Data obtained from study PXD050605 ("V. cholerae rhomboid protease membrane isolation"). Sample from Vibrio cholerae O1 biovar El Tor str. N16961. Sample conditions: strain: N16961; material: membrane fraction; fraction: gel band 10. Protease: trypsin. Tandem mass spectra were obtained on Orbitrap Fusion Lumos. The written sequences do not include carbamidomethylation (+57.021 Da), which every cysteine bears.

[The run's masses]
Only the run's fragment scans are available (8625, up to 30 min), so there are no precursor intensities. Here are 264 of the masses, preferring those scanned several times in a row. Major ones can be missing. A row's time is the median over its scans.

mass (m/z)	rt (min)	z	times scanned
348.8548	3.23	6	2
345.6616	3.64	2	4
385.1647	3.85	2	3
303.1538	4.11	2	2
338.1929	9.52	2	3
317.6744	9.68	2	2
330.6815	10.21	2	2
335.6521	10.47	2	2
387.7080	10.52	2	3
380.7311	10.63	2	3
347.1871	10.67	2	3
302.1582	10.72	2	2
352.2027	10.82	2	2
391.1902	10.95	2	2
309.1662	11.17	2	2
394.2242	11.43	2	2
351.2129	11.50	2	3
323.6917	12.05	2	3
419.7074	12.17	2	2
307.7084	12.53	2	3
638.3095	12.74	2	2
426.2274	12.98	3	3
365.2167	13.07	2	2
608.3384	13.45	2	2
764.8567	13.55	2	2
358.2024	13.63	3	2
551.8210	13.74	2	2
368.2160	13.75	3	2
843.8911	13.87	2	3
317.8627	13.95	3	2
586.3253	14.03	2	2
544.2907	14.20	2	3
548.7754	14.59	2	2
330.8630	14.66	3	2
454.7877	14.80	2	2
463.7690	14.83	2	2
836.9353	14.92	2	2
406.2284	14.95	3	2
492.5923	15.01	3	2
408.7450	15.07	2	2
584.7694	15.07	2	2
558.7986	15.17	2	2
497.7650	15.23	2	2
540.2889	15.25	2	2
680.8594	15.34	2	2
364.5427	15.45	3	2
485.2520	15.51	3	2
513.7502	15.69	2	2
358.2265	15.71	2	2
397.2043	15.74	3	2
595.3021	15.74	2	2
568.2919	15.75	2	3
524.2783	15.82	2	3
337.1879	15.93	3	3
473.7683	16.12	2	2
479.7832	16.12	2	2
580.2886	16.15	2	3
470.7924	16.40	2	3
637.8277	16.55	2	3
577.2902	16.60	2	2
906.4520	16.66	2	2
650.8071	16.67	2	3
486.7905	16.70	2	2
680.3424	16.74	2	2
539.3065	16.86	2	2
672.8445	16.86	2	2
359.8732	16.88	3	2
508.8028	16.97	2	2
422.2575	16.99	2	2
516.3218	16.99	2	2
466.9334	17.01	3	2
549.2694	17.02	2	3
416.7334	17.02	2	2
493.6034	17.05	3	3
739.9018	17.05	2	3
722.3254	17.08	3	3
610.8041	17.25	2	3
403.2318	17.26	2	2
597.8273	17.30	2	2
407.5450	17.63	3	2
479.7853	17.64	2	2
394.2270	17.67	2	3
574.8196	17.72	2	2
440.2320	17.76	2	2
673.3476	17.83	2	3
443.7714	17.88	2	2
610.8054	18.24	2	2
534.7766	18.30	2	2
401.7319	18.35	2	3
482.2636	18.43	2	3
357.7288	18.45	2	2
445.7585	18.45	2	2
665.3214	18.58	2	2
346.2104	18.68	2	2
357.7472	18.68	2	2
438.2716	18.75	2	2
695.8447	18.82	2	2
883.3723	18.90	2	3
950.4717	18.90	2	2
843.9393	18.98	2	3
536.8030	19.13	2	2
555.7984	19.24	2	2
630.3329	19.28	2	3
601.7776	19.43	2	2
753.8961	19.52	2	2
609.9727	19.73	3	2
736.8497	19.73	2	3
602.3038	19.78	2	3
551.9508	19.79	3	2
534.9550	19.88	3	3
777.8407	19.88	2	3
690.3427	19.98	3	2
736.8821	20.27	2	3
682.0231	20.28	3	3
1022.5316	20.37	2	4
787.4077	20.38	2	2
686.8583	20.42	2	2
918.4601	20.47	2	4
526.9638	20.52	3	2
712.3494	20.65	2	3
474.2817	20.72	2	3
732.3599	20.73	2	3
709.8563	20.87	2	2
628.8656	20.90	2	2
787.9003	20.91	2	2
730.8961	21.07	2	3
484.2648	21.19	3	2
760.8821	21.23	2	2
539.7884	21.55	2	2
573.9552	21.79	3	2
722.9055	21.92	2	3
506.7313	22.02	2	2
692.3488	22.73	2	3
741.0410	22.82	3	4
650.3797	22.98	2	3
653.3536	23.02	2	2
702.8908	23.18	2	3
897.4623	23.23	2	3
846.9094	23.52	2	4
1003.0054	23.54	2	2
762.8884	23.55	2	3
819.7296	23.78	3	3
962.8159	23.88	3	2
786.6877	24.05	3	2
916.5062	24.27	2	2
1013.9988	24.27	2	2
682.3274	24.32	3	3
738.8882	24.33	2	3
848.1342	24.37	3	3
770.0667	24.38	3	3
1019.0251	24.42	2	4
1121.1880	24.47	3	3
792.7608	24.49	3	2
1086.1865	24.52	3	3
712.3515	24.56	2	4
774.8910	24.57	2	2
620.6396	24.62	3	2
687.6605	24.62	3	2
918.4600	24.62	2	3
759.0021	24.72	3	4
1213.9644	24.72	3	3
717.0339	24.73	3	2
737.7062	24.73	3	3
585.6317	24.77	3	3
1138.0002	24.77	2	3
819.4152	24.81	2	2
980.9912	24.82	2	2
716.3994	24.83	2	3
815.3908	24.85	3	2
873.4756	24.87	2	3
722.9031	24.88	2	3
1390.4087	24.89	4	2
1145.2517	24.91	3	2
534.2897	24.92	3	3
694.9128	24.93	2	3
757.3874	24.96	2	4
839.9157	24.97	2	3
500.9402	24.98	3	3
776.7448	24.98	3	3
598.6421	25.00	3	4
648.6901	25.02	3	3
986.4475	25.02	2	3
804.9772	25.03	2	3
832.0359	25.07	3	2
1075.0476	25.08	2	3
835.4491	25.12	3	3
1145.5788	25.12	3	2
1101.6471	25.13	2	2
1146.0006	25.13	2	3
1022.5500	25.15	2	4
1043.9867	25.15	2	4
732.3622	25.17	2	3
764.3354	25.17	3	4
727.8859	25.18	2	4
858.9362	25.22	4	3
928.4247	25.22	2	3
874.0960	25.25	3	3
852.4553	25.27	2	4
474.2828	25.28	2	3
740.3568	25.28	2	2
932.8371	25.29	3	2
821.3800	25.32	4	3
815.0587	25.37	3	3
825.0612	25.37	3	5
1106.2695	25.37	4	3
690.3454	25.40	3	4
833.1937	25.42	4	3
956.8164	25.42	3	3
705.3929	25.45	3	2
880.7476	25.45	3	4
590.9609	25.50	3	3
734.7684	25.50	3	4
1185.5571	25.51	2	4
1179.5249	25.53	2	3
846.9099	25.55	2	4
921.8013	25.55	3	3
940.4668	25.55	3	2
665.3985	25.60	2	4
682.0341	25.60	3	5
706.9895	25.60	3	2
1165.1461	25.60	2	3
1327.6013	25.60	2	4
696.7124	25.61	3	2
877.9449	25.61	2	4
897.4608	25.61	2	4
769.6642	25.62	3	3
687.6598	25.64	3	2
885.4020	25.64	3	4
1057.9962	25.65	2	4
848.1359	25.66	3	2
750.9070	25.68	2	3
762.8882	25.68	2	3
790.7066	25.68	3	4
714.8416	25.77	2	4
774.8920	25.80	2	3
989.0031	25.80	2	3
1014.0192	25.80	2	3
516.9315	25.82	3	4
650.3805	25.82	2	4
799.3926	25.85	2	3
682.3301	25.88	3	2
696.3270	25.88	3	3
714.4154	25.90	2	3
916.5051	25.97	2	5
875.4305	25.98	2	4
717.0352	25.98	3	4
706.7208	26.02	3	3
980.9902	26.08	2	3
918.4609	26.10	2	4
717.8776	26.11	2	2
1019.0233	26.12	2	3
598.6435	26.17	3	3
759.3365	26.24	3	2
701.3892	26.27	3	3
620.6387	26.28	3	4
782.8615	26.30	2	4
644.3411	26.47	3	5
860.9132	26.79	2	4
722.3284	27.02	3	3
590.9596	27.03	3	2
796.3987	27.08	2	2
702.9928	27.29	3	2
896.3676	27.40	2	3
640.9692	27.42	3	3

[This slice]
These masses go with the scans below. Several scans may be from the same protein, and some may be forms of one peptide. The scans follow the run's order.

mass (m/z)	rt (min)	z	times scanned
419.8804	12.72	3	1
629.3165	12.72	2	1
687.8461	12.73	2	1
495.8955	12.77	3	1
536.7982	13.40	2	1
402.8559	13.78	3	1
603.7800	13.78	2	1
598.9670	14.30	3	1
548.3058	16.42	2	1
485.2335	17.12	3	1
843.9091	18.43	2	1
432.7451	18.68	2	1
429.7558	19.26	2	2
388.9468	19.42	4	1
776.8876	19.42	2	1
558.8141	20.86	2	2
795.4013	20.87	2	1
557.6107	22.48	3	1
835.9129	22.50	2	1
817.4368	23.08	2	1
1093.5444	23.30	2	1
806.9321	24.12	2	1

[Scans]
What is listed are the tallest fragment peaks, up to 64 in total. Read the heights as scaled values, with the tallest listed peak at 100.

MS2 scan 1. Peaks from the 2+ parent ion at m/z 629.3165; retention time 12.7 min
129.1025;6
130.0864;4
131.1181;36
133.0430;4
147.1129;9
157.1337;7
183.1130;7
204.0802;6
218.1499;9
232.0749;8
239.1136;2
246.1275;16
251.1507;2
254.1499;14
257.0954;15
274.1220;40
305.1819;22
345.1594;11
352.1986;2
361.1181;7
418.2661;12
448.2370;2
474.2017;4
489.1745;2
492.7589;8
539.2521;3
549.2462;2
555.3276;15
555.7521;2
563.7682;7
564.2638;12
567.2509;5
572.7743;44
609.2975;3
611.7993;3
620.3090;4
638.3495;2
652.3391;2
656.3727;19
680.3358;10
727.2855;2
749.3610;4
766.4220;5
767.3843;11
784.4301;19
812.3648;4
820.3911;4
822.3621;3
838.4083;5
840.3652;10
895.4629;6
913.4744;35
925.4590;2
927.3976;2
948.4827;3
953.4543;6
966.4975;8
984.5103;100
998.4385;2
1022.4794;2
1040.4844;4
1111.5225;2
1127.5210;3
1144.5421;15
Peaks accounted for:
129.1025  y1-18
130.0864  y1-17
133.0430  imm C(cam)
147.1129  y1
204.0802  internal-CA-28
218.1499  y2
232.0749  internal-CA
239.1136  internal-TH
246.1275  a2
251.1507  internal-HL
274.1220  b2
305.1819  y3
345.1594  b3
352.1986  internal-THL
361.1181  internal-CAE
418.2661  y4
448.2370  y8-18^2
474.2017  b4
489.1745  internal-CAEQ
492.7589  y9^2
555.3276  y5
563.7682  y10-18^2
564.2638  y10-17^2
572.7743  y10^2
620.3090  precursor-18^2
656.3727  y6
766.4220  y7-18
784.4301  y7
822.3621  b7-18
840.3652  b7
895.4629  y8-18
913.4744  y8
925.4590  a8
953.4543  b8
966.4975  y9-18
984.5103  y9
1022.4794  b9-18
1040.4844  b9
1111.5225  b10
1127.5210  y10-17
1144.5421  y10
Top hit: LCAEQTHLSAK
ID confidence: 99%

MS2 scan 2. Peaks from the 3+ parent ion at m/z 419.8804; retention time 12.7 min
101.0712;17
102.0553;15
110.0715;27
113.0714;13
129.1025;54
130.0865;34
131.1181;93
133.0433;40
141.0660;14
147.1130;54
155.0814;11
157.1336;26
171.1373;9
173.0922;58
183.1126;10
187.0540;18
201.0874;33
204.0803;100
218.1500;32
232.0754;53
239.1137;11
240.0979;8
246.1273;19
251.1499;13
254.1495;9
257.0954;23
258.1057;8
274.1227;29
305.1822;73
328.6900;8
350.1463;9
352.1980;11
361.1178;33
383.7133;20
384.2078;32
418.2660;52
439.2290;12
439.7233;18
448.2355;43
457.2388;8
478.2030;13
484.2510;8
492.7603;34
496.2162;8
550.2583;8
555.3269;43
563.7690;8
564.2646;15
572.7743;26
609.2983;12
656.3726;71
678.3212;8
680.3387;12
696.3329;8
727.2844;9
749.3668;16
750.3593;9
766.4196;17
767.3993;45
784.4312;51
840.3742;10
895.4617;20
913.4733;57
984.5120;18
Same neutral mass as scan 1, in a different charge state and at about the same time. The peaks in common include scan 1's y4, y5, y6, y7, y8, y9, y9^2 and y10^2.
Peaks accounted for:
101.0712  imm Q
102.0553  imm E
110.0715  imm H
129.1025  y1-18
130.0865  y1-17
133.0433  imm C(cam)
147.1130  y1
173.0922  internal-AE-28
201.0874  internal-AE
204.0803  internal-CA-28
218.1500  y2
232.0754  internal-CA
239.1137  internal-TH
246.1273  a2
251.1499  internal-HL
274.1227  b2
305.1822  y3
328.6900  y6^2
352.1980  internal-THL
361.1178  internal-CAE
383.7133  y7-18^2
384.2078  y7-17^2
418.2660  y4
439.2290  internal-THLS
448.2355  y8-18^2
457.2388  y8^2
484.2510  y9-17^2
492.7603  y9^2
496.2162  internal-EQTH
555.3269  y5
563.7690  y10-18^2
564.2646  y10-17^2
572.7743  y10^2
656.3726  y6
766.4196  y7-18
767.3993  y7-17
784.4312  y7
840.3742  b7
895.4617  y8-18
913.4733  y8
984.5120  y9
Top hit: LCAEQTHLSAK
ID confidence: 99%

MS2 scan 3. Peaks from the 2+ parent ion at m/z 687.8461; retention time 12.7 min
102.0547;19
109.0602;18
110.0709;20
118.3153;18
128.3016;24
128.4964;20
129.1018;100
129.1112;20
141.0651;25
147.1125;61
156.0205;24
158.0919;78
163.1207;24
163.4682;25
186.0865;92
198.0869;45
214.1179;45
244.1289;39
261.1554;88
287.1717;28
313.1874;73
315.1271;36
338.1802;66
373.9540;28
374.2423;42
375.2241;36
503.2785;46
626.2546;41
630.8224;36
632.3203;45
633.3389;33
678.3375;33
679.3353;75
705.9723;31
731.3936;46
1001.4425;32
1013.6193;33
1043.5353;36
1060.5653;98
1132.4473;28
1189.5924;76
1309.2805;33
Peaks accounted for:
102.0547  imm E
129.1018  y1-18
147.1125  y1
158.0919  a2
186.0865  b2
244.1289  y2-17
261.1554  y2
315.1271  b3
374.2423  y3
503.2785  y4
630.8224  y11^2
632.3203  y5
679.3353  precursor-17^2
731.3936  y6
1001.4425  b9
1043.5353  y9-17
1060.5653  y9
1189.5924  y10
Top hit: NAESNKVEELNK
ID confidence: 99%

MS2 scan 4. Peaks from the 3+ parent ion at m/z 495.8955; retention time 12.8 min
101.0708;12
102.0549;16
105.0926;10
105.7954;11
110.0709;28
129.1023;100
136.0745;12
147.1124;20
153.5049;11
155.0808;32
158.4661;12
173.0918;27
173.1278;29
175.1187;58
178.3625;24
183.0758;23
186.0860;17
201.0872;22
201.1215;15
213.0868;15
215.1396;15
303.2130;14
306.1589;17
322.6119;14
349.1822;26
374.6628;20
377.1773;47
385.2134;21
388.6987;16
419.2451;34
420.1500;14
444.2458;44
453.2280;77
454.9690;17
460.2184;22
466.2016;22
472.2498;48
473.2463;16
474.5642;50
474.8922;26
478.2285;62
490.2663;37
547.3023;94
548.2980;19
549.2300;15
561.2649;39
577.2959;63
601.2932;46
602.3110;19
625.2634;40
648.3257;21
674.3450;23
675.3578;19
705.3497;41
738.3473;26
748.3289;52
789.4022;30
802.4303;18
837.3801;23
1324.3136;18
Peaks accounted for:
102.0549  imm E
175.1187  y1
349.1822  y3
374.6628  b6^2
460.2184  y4-18
472.2498  b4
474.5642  precursor-64^3
478.2285  y4
561.2649  y5-64
601.2932  b5
625.2634  y5
674.3450  y6-64
738.3473  y6
748.3289  b6
Top hit: RVTDEM(+15.99)LM(+15.99)ESSR
ID confidence: 99%

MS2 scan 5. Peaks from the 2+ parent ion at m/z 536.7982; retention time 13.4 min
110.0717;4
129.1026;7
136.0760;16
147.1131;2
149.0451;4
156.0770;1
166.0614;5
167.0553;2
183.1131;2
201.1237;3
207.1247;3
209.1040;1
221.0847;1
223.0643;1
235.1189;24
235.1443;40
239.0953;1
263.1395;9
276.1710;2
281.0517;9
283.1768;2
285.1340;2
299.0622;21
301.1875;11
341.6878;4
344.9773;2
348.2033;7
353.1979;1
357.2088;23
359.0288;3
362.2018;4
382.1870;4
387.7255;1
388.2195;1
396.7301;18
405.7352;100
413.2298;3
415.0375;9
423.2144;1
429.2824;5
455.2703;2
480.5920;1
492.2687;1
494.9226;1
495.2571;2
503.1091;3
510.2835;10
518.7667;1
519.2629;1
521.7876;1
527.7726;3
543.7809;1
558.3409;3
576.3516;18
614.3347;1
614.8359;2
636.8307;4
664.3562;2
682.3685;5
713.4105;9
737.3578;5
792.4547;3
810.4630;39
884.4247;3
Peaks accounted for:
110.0717  imm H
129.1026  y1-18
136.0760  imm Y
147.1131  y1
207.1247  internal-PH-28
235.1189  internal-PH
235.1443  a2
263.1395  b2
276.1710  internal-FK
283.1768  y3-18
285.1340  internal-HF
301.1875  y3
357.2088  y6^2
382.1870  internal-PHF
405.7352  y7^2
413.2298  internal-HFK
429.2824  y4
455.2703  y8^2
510.2835  internal-PHFK
576.3516  y5
664.3562  internal-PHFKPG
713.4105  y6
810.4630  y7
Top hit: YVPHFKPGK
ID confidence: 99%

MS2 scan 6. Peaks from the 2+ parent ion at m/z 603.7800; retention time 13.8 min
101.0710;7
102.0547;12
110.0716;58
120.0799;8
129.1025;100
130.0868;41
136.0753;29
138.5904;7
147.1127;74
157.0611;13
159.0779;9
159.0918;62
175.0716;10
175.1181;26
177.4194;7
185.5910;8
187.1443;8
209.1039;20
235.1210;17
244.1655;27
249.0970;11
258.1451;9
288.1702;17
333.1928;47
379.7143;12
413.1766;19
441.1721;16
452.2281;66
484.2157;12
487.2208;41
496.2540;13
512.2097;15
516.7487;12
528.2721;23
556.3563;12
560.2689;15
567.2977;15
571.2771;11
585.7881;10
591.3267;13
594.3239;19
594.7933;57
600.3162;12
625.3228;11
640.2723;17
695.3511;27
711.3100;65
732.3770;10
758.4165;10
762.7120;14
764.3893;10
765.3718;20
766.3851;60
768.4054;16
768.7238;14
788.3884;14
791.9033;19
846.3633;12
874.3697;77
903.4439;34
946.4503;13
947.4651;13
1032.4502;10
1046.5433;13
Peaks accounted for:
101.0710  imm Q
102.0547  imm E
110.0716  imm H
129.1025  y1-18
130.0868  y1-17
136.0753  imm Y
147.1127  y1
157.0611  b2-18
159.0918  imm W
175.0716  b2
209.1039  internal-HA
333.1928  y2
413.1766  a4
441.1721  b4
452.2281  y7^2
484.2157  a5
496.2540  y3
512.2097  b5
516.7487  y8^2
560.2689  y9^2
567.2977  y4
640.2723  b6
695.3511  y5
711.3100  b7
766.3851  y6
874.3697  b8
903.4439  y7
Top hit: SSEHAQAYWK
ID confidence: 99%

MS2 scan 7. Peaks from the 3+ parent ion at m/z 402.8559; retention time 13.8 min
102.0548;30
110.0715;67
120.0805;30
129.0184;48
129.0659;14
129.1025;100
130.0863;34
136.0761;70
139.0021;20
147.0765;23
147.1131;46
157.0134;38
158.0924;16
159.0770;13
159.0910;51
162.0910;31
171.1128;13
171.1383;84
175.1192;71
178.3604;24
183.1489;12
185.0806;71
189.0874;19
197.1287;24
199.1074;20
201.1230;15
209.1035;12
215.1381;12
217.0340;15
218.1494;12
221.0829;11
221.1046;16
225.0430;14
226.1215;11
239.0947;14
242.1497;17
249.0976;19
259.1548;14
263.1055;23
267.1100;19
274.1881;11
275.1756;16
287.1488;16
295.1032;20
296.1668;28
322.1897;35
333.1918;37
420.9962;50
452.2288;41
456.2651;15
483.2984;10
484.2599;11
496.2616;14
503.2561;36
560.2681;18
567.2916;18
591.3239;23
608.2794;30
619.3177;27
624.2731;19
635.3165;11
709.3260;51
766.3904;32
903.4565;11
The same neutral mass as scan 6, at another charge and at about the same time. Recurring here: scan 6's y1, y2, y3, y4, y6, y7, y7^2 and y9^2.
Peaks accounted for:
102.0548  imm E
110.0715  imm H
129.1025  y1-18
130.0863  y1-17
136.0761  imm Y
147.0765  a2
147.1131  y1
159.0910  imm W
333.1918  y2
452.2288  y7^2
496.2616  y3
560.2681  y9^2
567.2916  y4
766.3904  y6
903.4565  y7
Top hit: SSEHAQAYWK
ID confidence: 99%

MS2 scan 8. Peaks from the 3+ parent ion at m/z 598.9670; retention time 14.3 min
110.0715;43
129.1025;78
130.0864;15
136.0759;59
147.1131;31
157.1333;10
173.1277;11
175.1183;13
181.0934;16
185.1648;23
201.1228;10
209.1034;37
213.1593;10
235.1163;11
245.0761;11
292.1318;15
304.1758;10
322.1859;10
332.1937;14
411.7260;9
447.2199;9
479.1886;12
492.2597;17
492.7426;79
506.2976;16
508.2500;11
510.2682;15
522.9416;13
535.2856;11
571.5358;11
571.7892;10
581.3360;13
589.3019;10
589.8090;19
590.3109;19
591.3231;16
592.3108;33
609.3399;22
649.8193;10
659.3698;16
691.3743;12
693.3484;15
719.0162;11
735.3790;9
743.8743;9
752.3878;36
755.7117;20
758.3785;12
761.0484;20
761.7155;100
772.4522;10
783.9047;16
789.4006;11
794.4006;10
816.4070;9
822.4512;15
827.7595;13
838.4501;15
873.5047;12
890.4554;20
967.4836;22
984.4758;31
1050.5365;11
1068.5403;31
Peaks accounted for:
110.0715  imm H
129.1025  y1-18
130.0864  y1-17
136.0759  imm Y
147.1131  y1
292.1318  b2
332.1937  y3
447.2199  y4
659.3698  y6
743.8743  y15-17^2
752.3878  y15^2
772.4522  y7
816.4070  y16^2
873.5047  y8
Top hit: YQGGHNAGHTLVIDGQK
ID confidence: 99%

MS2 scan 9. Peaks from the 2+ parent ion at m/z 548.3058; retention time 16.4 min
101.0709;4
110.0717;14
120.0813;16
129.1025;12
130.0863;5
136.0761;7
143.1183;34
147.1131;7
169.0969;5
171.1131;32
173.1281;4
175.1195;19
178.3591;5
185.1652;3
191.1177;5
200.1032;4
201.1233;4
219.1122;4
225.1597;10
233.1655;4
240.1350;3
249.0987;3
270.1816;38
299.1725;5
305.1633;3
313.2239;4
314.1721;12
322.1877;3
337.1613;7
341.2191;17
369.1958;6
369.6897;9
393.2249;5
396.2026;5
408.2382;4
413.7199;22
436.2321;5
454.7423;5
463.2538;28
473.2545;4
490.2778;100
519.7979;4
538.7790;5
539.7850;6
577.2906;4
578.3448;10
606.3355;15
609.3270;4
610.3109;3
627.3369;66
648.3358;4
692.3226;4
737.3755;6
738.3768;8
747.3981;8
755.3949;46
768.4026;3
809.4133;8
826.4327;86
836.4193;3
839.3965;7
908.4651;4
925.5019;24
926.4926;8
Peaks accounted for:
101.0709  imm Q
110.0717  imm H
120.0813  imm F
143.1183  a2
169.0969  internal-PA
171.1131  b2
175.1195  y1
191.1177  internal-AF-28
200.1032  internal-AQ
219.1122  internal-AF
270.1816  b3
299.1725  internal-VAQ
305.1633  y2-17
313.2239  a4
314.1721  y5^2
322.1877  y2
337.1613  internal-AQH
341.2191  b4
369.6897  y6-17^2
393.2249  y3
413.7199  y7^2
436.2321  internal-VAQH
454.7423  y8-17^2
463.2538  y8^2
473.2545  y4-17
490.2778  y4
519.7979  y9^2
578.3448  a6
606.3355  b6
610.3109  y5-17
627.3369  y5
755.3949  y6
809.4133  y7-17
826.4327  y7
925.5019  y8
Top hit: GLVAQHPAFR
ID confidence: 99%

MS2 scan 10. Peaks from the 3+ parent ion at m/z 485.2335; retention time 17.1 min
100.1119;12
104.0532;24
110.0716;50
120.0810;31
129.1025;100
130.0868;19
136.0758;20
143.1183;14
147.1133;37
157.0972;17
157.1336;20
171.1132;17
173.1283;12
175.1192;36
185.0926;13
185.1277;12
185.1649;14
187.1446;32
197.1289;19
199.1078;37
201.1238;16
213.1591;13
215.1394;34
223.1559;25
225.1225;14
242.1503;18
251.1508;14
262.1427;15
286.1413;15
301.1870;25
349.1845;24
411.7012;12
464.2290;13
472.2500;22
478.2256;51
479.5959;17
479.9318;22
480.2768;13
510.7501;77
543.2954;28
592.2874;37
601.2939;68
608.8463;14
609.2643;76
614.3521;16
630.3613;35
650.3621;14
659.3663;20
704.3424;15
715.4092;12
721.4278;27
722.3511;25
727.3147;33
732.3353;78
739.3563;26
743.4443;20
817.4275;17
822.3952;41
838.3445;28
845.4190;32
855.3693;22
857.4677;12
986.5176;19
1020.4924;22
Compared with scan 4, this peptide measures about 31.99 Da lighter. Shared peaks include that scan's b4, b5, y1, y3 and y4.
Peaks accounted for:
104.0532  imm M
120.0810  b2-17^2
175.1192  y1
349.1845  y3
472.2500  b4
478.2256  y4
601.2939  b5
609.2643  y5
704.3424  y6-18
722.3511  y6
732.3353  b6
817.4275  a7
845.4190  b7
Top hit: RVTDEMLMESSR
ID confidence: 90%

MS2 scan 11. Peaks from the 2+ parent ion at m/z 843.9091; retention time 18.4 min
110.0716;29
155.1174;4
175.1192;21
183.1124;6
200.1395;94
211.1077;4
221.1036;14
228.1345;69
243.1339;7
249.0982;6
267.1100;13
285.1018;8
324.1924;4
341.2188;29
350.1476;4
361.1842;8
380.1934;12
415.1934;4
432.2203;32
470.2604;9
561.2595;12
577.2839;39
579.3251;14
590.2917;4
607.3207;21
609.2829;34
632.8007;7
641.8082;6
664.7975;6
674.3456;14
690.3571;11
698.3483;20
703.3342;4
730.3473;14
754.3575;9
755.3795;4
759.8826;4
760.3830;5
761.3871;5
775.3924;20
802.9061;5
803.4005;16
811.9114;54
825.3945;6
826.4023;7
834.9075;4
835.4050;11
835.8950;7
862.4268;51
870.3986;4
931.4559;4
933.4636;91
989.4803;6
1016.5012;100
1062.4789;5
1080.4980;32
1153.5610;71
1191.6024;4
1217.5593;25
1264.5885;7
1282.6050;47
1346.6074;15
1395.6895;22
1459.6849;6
Peaks accounted for:
110.0716  imm H
175.1192  y1
200.1395  a2
211.1077  b2-17
228.1345  b2
243.1339  internal-LE
249.0982  internal-EH-18
267.1100  internal-EH
285.1018  internal-HM(+15.99)
324.1924  b3-17
341.2188  b3
361.1842  y3
380.1934  internal-LEH
415.1934  y4-17
432.2203  y4
470.2604  b4
561.2595  y5
577.2839  y11-64^2
579.3251  a5
590.2917  b5-17
607.3207  b5
609.2829  y11^2
664.7975  y12-18^2
674.3456  y6
690.3571  b6-64
698.3483  y13-64^2
730.3473  y13^2
754.3575  b6
775.3924  y7
811.9114  precursor-64^2
825.3945  b7
834.9075  precursor-18^2
862.4268  y8
933.4636  y9
1016.5012  y10-64
1080.4980  y10
1153.5610  y11-64
1191.6024  b11-64
1217.5593  y11
1282.6050  y12-64
1346.6074  y12
1395.6895  y13-64
1459.6849  y13
Top hit: NILEHM(+15.99)ASTLEAGER
ID confidence: 99%

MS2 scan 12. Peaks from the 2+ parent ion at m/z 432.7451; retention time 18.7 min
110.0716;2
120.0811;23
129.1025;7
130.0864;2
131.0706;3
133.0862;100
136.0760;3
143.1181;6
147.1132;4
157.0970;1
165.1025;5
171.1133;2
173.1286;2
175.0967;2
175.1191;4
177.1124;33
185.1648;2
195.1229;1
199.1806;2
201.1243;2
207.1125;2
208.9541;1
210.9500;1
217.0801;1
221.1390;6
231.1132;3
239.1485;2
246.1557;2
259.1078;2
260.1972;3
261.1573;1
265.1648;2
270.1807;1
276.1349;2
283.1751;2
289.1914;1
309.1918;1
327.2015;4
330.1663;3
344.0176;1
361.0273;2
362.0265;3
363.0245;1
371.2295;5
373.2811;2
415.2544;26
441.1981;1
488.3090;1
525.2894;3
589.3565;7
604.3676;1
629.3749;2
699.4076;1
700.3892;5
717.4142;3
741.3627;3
Peaks accounted for:
120.0811  imm F
129.1025  y1-18
130.0864  y1-17
147.1132  y1
259.1078  b2-17
260.1972  y2
276.1349  b2
373.2811  y3
488.3090  y4
589.3565  y5
699.4076  y6-18
700.3892  y6-17
717.4142  y6
Top hit: FQTDLLK
ID confidence: 99%

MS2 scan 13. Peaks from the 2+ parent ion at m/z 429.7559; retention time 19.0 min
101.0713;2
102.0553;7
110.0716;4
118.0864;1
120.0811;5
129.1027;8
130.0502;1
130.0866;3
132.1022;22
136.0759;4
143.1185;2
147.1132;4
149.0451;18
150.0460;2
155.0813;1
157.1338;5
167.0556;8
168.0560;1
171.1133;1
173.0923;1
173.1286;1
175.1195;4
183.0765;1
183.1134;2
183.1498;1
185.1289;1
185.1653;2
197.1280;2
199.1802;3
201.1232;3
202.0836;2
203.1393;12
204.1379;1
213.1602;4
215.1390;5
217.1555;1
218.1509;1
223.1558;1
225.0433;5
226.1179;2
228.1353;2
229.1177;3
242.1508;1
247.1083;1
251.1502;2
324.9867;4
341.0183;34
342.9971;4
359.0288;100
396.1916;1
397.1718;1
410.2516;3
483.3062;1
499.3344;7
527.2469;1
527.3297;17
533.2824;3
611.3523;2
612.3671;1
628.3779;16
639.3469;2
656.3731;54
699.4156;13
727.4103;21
Peaks accounted for:
102.0553  imm E
132.1022  y1
185.1289  y2-18
203.1393  y2
499.3344  a5
527.3297  b5
628.3779  a6
639.3469  b6-17
656.3731  b6
699.4156  a7
727.4103  b7
Top hit: RVSAIEAL
ID confidence: 70%

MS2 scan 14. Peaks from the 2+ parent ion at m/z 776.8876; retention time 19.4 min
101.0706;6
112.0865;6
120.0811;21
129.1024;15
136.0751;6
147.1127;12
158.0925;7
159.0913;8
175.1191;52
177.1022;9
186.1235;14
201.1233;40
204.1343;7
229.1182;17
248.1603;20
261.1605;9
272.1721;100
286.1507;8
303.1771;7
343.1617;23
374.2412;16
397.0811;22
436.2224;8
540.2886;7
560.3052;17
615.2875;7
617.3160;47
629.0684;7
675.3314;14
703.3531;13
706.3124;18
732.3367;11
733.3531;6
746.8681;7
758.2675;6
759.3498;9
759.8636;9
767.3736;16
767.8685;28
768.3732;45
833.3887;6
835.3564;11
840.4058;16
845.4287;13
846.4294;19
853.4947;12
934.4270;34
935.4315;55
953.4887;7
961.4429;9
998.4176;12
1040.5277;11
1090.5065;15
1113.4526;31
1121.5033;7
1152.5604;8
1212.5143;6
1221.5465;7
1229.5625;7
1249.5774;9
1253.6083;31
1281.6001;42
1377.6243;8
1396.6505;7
Peaks accounted for:
112.0865  imm R-17
120.0811  imm F
136.0751  imm Y
158.0925  y1-17
175.1191  y1
177.1022  a2
272.1721  y2
540.2886  y4-17
703.3531  y5-17
768.3732  precursor-17^2
833.3887  b8
840.4058  y6-17
953.4887  y7-17
1040.5277  y8-17
1152.5604  b10
1253.6083  a11
1281.6001  b11
Top hit: GFGSFSLHYREPR
ID confidence: 90%
Probable second peptide in the scan: DINVDYCDGEGLGK, charge 2, m/z 777.84; its peaks: y1 147.1127, y2 204.1343, b2 229.1182, b3 343.1617, y4 374.2412, y6 560.3052, y7 675.3314, y8 835.3564, y10 1113.4526, y11 1212.5143

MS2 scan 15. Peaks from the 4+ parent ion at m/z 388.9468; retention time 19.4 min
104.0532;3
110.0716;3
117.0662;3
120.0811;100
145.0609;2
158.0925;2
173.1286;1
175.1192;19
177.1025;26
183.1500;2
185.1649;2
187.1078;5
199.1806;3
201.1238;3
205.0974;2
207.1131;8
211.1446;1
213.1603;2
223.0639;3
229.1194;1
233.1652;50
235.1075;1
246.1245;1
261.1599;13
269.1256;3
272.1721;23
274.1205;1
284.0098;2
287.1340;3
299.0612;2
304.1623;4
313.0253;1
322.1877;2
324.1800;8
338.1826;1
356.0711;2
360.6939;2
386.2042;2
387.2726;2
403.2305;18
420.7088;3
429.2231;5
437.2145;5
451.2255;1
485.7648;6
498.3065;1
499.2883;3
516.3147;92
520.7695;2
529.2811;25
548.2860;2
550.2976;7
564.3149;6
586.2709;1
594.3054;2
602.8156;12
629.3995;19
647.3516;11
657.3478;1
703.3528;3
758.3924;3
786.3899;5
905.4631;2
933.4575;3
Peaks accounted for:
110.0716  imm H
117.0662  internal-GS-28
120.0811  imm F
145.0609  internal-GS
158.0925  y1-17
173.1286  internal-SL-28
175.1192  y1
177.1025  a2
201.1238  internal-SL
205.0974  b2
207.1131  internal-SF-28
235.1075  internal-SF
272.1721  y2
324.1800  y7^3
338.1826  internal-SLH
360.6939  y5^2
420.7088  y6-17^2
429.2231  y6^2
485.7648  y7^2
520.7695  y8-17^2
529.2811  y8^2
586.2709  internal-HYRE
594.3054  y9-17^2
602.8156  y9^2
703.3528  y5-17
Top hit: GFGSFSLHYREPR
ID confidence: 99%

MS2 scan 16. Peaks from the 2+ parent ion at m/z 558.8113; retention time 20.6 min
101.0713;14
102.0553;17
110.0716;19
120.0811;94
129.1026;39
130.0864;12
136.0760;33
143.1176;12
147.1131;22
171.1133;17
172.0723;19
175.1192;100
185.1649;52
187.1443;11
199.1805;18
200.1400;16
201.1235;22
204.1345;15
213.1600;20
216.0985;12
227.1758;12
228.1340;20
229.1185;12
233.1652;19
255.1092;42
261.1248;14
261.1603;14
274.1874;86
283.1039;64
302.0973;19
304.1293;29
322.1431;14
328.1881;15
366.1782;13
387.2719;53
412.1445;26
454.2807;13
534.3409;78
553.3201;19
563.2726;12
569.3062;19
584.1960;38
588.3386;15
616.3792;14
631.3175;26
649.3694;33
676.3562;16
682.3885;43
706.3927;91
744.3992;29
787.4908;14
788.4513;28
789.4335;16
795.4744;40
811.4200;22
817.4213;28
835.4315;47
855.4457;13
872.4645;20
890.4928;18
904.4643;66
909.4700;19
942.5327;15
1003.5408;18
Peaks accounted for:
102.0553  imm E
129.1026  y1-18
130.0864  y1-17
147.1131  y1
185.1649  a2
200.1400  y2-18
201.1235  y2-17
213.1600  b2
328.1881  b3
563.2726  y5
676.3562  y6
789.4335  y7
904.4643  y8
1003.5408  y9
Top hit: IVDLLTEDAK
ID confidence: 90%

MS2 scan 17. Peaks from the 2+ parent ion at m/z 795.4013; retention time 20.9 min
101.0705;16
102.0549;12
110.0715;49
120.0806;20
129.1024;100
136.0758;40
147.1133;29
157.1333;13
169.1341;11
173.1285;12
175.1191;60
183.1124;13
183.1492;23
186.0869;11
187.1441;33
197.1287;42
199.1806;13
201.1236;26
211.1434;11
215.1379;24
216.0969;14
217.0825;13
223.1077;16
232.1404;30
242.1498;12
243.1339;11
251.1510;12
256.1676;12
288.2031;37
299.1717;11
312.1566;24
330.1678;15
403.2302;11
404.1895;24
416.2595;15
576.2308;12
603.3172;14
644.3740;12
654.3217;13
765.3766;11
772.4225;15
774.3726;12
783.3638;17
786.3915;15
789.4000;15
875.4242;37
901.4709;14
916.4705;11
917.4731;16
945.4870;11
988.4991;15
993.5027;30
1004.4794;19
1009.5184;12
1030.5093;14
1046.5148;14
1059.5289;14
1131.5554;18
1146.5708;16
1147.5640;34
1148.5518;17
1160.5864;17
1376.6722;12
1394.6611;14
Peaks accounted for:
101.0705  imm Q
102.0549  imm E
120.0806  imm F
175.1191  y1
215.1379  a2
243.1339  b2
288.2031  y2
416.2595  y3
644.3740  y5
786.3915  b7
875.4242  y7
1004.4794  y8
1059.5289  b9
Top hit: LEPVFEACLDQLR
ID confidence: 99%

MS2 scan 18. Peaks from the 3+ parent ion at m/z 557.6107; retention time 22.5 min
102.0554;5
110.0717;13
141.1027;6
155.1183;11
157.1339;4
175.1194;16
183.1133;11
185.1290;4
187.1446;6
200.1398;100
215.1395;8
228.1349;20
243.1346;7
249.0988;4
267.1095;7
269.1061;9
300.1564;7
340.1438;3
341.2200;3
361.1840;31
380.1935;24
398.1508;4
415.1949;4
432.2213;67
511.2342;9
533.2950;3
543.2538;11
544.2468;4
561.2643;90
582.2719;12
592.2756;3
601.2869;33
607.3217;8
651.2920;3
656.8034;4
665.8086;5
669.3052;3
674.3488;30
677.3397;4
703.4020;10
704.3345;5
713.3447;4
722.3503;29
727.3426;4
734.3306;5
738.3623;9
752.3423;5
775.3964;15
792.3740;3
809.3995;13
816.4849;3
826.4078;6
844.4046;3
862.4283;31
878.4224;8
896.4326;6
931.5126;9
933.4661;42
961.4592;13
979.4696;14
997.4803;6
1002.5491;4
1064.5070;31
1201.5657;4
Compared with scan 11, this peptide measures about 15.99 Da lighter. Shared peaks include scan 11's y1, y3, y4, y5, y6, y7, y8 and y9. Moved by the same mass, divided by the ion's charge: scan 11's b6 to 738.3623, b7 to 809.3995, y10 to 1064.5070, y11 to 1201.5657, y11^2 to 601.2869.
Peaks accounted for:
102.0554  imm E
110.0717  imm H
175.1194  y1
187.1446  internal-TL-28
200.1398  a2
215.1395  internal-TL
228.1349  b2
243.1346  internal-LE
249.0988  internal-EH-18
267.1095  internal-EH
269.1061  internal-HM
340.1438  internal-HMA
341.2200  b3
361.1840  y3
380.1935  internal-LEH
398.1508  internal-EHM
415.1949  y4-17
432.2213  y4
511.2342  internal-LEHM
543.2538  y5-18
561.2643  y5
592.2756  y11-18^2
601.2869  y11^2
607.3217  b5
656.8034  y12-18^2
665.8086  y12^2
674.3488  y6
713.3447  y13-18^2
722.3503  y13^2
738.3623  b6
775.3964  y7
792.3740  b7-17
809.3995  b7
862.4283  y8
878.4224  b8-18
896.4326  b8
933.4661  y9
979.4696  b9-18
997.4803  b9
1064.5070  y10
1201.5657  y11
Top hit: NILEHMASTLEAGER
ID confidence: 99%

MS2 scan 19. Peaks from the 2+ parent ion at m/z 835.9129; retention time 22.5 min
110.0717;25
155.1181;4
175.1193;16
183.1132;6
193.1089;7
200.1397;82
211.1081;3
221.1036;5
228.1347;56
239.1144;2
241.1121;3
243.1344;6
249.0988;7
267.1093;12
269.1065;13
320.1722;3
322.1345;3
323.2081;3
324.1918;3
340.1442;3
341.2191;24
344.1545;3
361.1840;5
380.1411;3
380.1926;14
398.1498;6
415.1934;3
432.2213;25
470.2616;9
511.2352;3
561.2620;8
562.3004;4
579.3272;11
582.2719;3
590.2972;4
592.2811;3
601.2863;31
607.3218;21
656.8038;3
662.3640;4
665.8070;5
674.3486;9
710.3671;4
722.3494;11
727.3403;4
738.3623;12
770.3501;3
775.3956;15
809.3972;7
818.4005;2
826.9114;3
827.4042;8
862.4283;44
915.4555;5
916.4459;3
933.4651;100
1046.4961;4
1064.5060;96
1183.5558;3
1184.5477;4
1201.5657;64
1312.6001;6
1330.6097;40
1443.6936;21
The same neutral mass as scan 18, in a different charge state and at about the same time. Recurring here: scan 18's y7, y8, y9, y10, y11, y11^2, y12^2 and y13^2.
Peaks accounted for:
110.0717  imm H
175.1193  y1
200.1397  a2
211.1081  b2-17
228.1347  b2
239.1144  internal-EH-28
241.1121  internal-HM-28
243.1344  internal-LE
249.0988  internal-EH-18
267.1093  internal-EH
269.1065  internal-HM
323.2081  b3-18
324.1918  b3-17
340.1442  internal-HMA
341.2191  b3
344.1545  y3-17
361.1840  y3
380.1411  internal-EHM-18
380.1926  internal-LEH
398.1498  internal-EHM
415.1934  y4-17
432.2213  y4
470.2616  b4
511.2352  internal-LEHM
561.2620  y5
579.3272  a5
590.2972  b5-17
592.2811  y11-18^2
601.2863  y11^2
607.3218  b5
656.8038  y12-18^2
665.8070  y12^2
674.3486  y6
710.3671  a6
722.3494  y13^2
738.3623  b6
775.3956  y7
809.3972  b7
826.9114  precursor-18^2
827.4042  precursor-17^2
862.4283  y8
915.4555  y9-18
916.4459  y9-17
933.4651  y9
1046.4961  y10-18
1064.5060  y10
1183.5558  y11-18
1184.5477  y11-17
1201.5657  y11
1312.6001  y12-18
1330.6097  y12
1443.6936  y13
Top hit: NILEHMASTLEAGER
ID confidence: 99%

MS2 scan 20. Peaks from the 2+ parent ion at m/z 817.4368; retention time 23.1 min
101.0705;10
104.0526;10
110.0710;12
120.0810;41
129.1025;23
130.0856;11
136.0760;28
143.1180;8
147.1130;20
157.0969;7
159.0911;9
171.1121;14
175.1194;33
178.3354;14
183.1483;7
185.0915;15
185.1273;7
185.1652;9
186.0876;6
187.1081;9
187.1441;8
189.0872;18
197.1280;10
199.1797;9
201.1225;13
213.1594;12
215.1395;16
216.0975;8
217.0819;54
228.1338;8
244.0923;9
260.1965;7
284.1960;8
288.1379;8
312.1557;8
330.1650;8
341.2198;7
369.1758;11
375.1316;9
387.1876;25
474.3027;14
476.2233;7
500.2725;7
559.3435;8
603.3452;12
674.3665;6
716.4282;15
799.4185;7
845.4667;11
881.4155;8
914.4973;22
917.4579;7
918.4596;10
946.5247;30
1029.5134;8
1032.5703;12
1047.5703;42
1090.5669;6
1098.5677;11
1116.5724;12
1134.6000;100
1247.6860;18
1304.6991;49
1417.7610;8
Peaks accounted for:
143.1180  internal-IG-28
171.1121  internal-IG
175.1194  y1
185.1652  internal-VL-28
187.1081  internal-SV
189.0872  a2
201.1225  internal-LS
213.1594  internal-VL
217.0819  b2
284.1960  internal-IGL
312.1557  b3-18
330.1650  b3
369.1758  b4-18
387.1876  b4
474.3027  y4
500.2725  b5
603.3452  y5
716.4282  y6
845.4667  y7
946.5247  y8
1047.5703  y9
1134.6000  y10
1247.6860  y11
1304.6991  y12
Top hit: SEIGLSTTEIESVLR
ID confidence: 99%

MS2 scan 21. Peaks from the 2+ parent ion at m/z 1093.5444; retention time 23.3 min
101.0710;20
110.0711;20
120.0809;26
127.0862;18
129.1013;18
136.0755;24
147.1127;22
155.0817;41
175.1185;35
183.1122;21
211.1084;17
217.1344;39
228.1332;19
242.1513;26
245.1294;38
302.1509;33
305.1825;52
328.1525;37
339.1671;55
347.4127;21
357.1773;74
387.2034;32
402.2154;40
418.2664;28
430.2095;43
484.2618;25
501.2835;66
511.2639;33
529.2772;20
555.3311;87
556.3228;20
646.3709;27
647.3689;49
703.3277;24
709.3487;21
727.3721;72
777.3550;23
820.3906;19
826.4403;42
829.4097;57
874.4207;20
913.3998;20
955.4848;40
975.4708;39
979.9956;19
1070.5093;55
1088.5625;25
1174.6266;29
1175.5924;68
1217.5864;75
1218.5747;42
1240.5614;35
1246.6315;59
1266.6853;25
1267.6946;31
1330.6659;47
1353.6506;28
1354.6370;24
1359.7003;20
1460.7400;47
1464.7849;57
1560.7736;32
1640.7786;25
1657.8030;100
Peaks accounted for:
110.0711  imm H
120.0809  imm F
129.1013  a2
147.1127  y1
228.1332  b3
302.1509  internal-GPF
305.1825  y3
328.1525  internal-PTE
418.2664  y4
501.2835  a6
511.2639  b6-18
529.2772  b6
555.3311  y5
703.3277  internal-PTELFD
727.3721  b8
820.3906  y15-18^2
826.4403  y8
829.4097  y15^2
955.4848  y9
1070.5093  y10
1217.5864  y11
1330.6659  y12
1560.7736  y14
1640.7786  y15-17
1657.8030  y15
Top hit: VGAGPFPTELFDEVGDHLGTK
ID confidence: 99%

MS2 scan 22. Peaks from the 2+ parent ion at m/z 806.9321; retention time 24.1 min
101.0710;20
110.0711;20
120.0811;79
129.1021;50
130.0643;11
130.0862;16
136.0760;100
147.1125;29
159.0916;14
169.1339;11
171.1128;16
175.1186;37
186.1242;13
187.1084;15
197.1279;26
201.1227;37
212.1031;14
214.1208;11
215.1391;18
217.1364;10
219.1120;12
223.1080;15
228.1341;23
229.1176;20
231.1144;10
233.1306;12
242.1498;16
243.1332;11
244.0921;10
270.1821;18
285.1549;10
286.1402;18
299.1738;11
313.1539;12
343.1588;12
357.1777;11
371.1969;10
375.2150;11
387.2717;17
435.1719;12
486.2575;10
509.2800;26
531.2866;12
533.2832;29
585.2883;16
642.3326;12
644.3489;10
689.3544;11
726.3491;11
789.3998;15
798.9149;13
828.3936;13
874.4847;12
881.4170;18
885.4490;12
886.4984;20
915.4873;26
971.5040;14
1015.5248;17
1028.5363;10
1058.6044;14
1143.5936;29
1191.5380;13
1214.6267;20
Peaks accounted for:
101.0710  imm Q
129.1021  y1-18
130.0862  y1-17
147.1125  y1
201.1227  a2
229.1176  b2
286.1402  b3
357.1777  b4
531.2866  y5
585.2883  b6
915.4873  y9
Top hit: DIGADLIEAALAANQK
ID confidence: 90%

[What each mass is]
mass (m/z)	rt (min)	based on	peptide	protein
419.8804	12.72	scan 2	LCAEQTHLSAK	ihfB
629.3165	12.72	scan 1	LCAEQTHLSAK	ihfB
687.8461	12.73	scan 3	NAESNKVEELNK	dctP
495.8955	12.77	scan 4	RVTDEM(+15.99)LM(+15.99)ESSR	maeA
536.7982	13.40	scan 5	YVPHFKPGK	ihfB
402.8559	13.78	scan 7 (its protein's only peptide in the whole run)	SSEHAQAYWK	Sodium symporter small subunit domain-containing protein (Q9KNM8) (rests on one peptide)
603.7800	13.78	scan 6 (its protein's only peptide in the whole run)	SSEHAQAYWK	Sodium symporter small subunit domain-containing protein (Q9KNM8) (rests on one peptide)
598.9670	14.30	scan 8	YQGGHNAGHTLVIDGQK	purA
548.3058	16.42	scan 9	GLVAQHPAFR	Methyltransferase, putative (Q9KLB4)
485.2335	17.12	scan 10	RVTDEMLMESSR	maeA
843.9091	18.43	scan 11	NILEHM(+15.99)ASTLEAGER	ihfB
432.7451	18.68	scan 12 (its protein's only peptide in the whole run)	FQTDLLK	Haem-binding uptake Tiki superfamily ChaN domain-containing protein (Q9KQJ4) (rests on one peptide)
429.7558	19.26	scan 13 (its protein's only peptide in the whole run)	RVSAIEAL (uncertain)	cca, if the peptide is right (rests on one peptide)
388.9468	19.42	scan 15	GFGSFSLHYREPR	ihfB
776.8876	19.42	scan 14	GFGSFSLHYREPR	ihfB
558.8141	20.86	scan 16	IVDLLTEDAK	purA
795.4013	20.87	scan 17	LEPVFEACLDQLR	-
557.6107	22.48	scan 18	NILEHMASTLEAGER	ihfB
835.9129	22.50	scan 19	NILEHMASTLEAGER	ihfB
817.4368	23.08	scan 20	SEIGLSTTEIESVLR	Methyltransferase, putative (Q9KLB4)
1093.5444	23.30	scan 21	VGAGPFPTELFDEVGDHLGTK	purA
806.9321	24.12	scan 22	DIGADLIEAALAANQK	dctP

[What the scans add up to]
- Scans 1, 2, 5, 11, 14, 15, 18 and 19: 4 peptides of Integration host factor subunit beta (ihfB, Q9KQT4). These scans cover residues 10-20, 28-42, 47-59 and 76-84 of its 92 residues.
- Scans 3 and 22: 2 peptides of C4-dicarboxylate-binding periplasmic protein DctP (dctP, Q9KQR9). These scans cover residues 271-282 and 317-332 of its 332 residues.
- Scans 8, 16 and 21: 3 peptides of Adenylosuccinate synthetase (purA, Q9KNX8). These scans cover residues 20-29, 34-50 and 274-294 of its 432 residues.
- Scans 9 and 20: 2 peptides of Methyltransferase, putative (VC_A0832, Q9KLB4). These scans cover residues 110-119 and 165-179 of its 210 residues.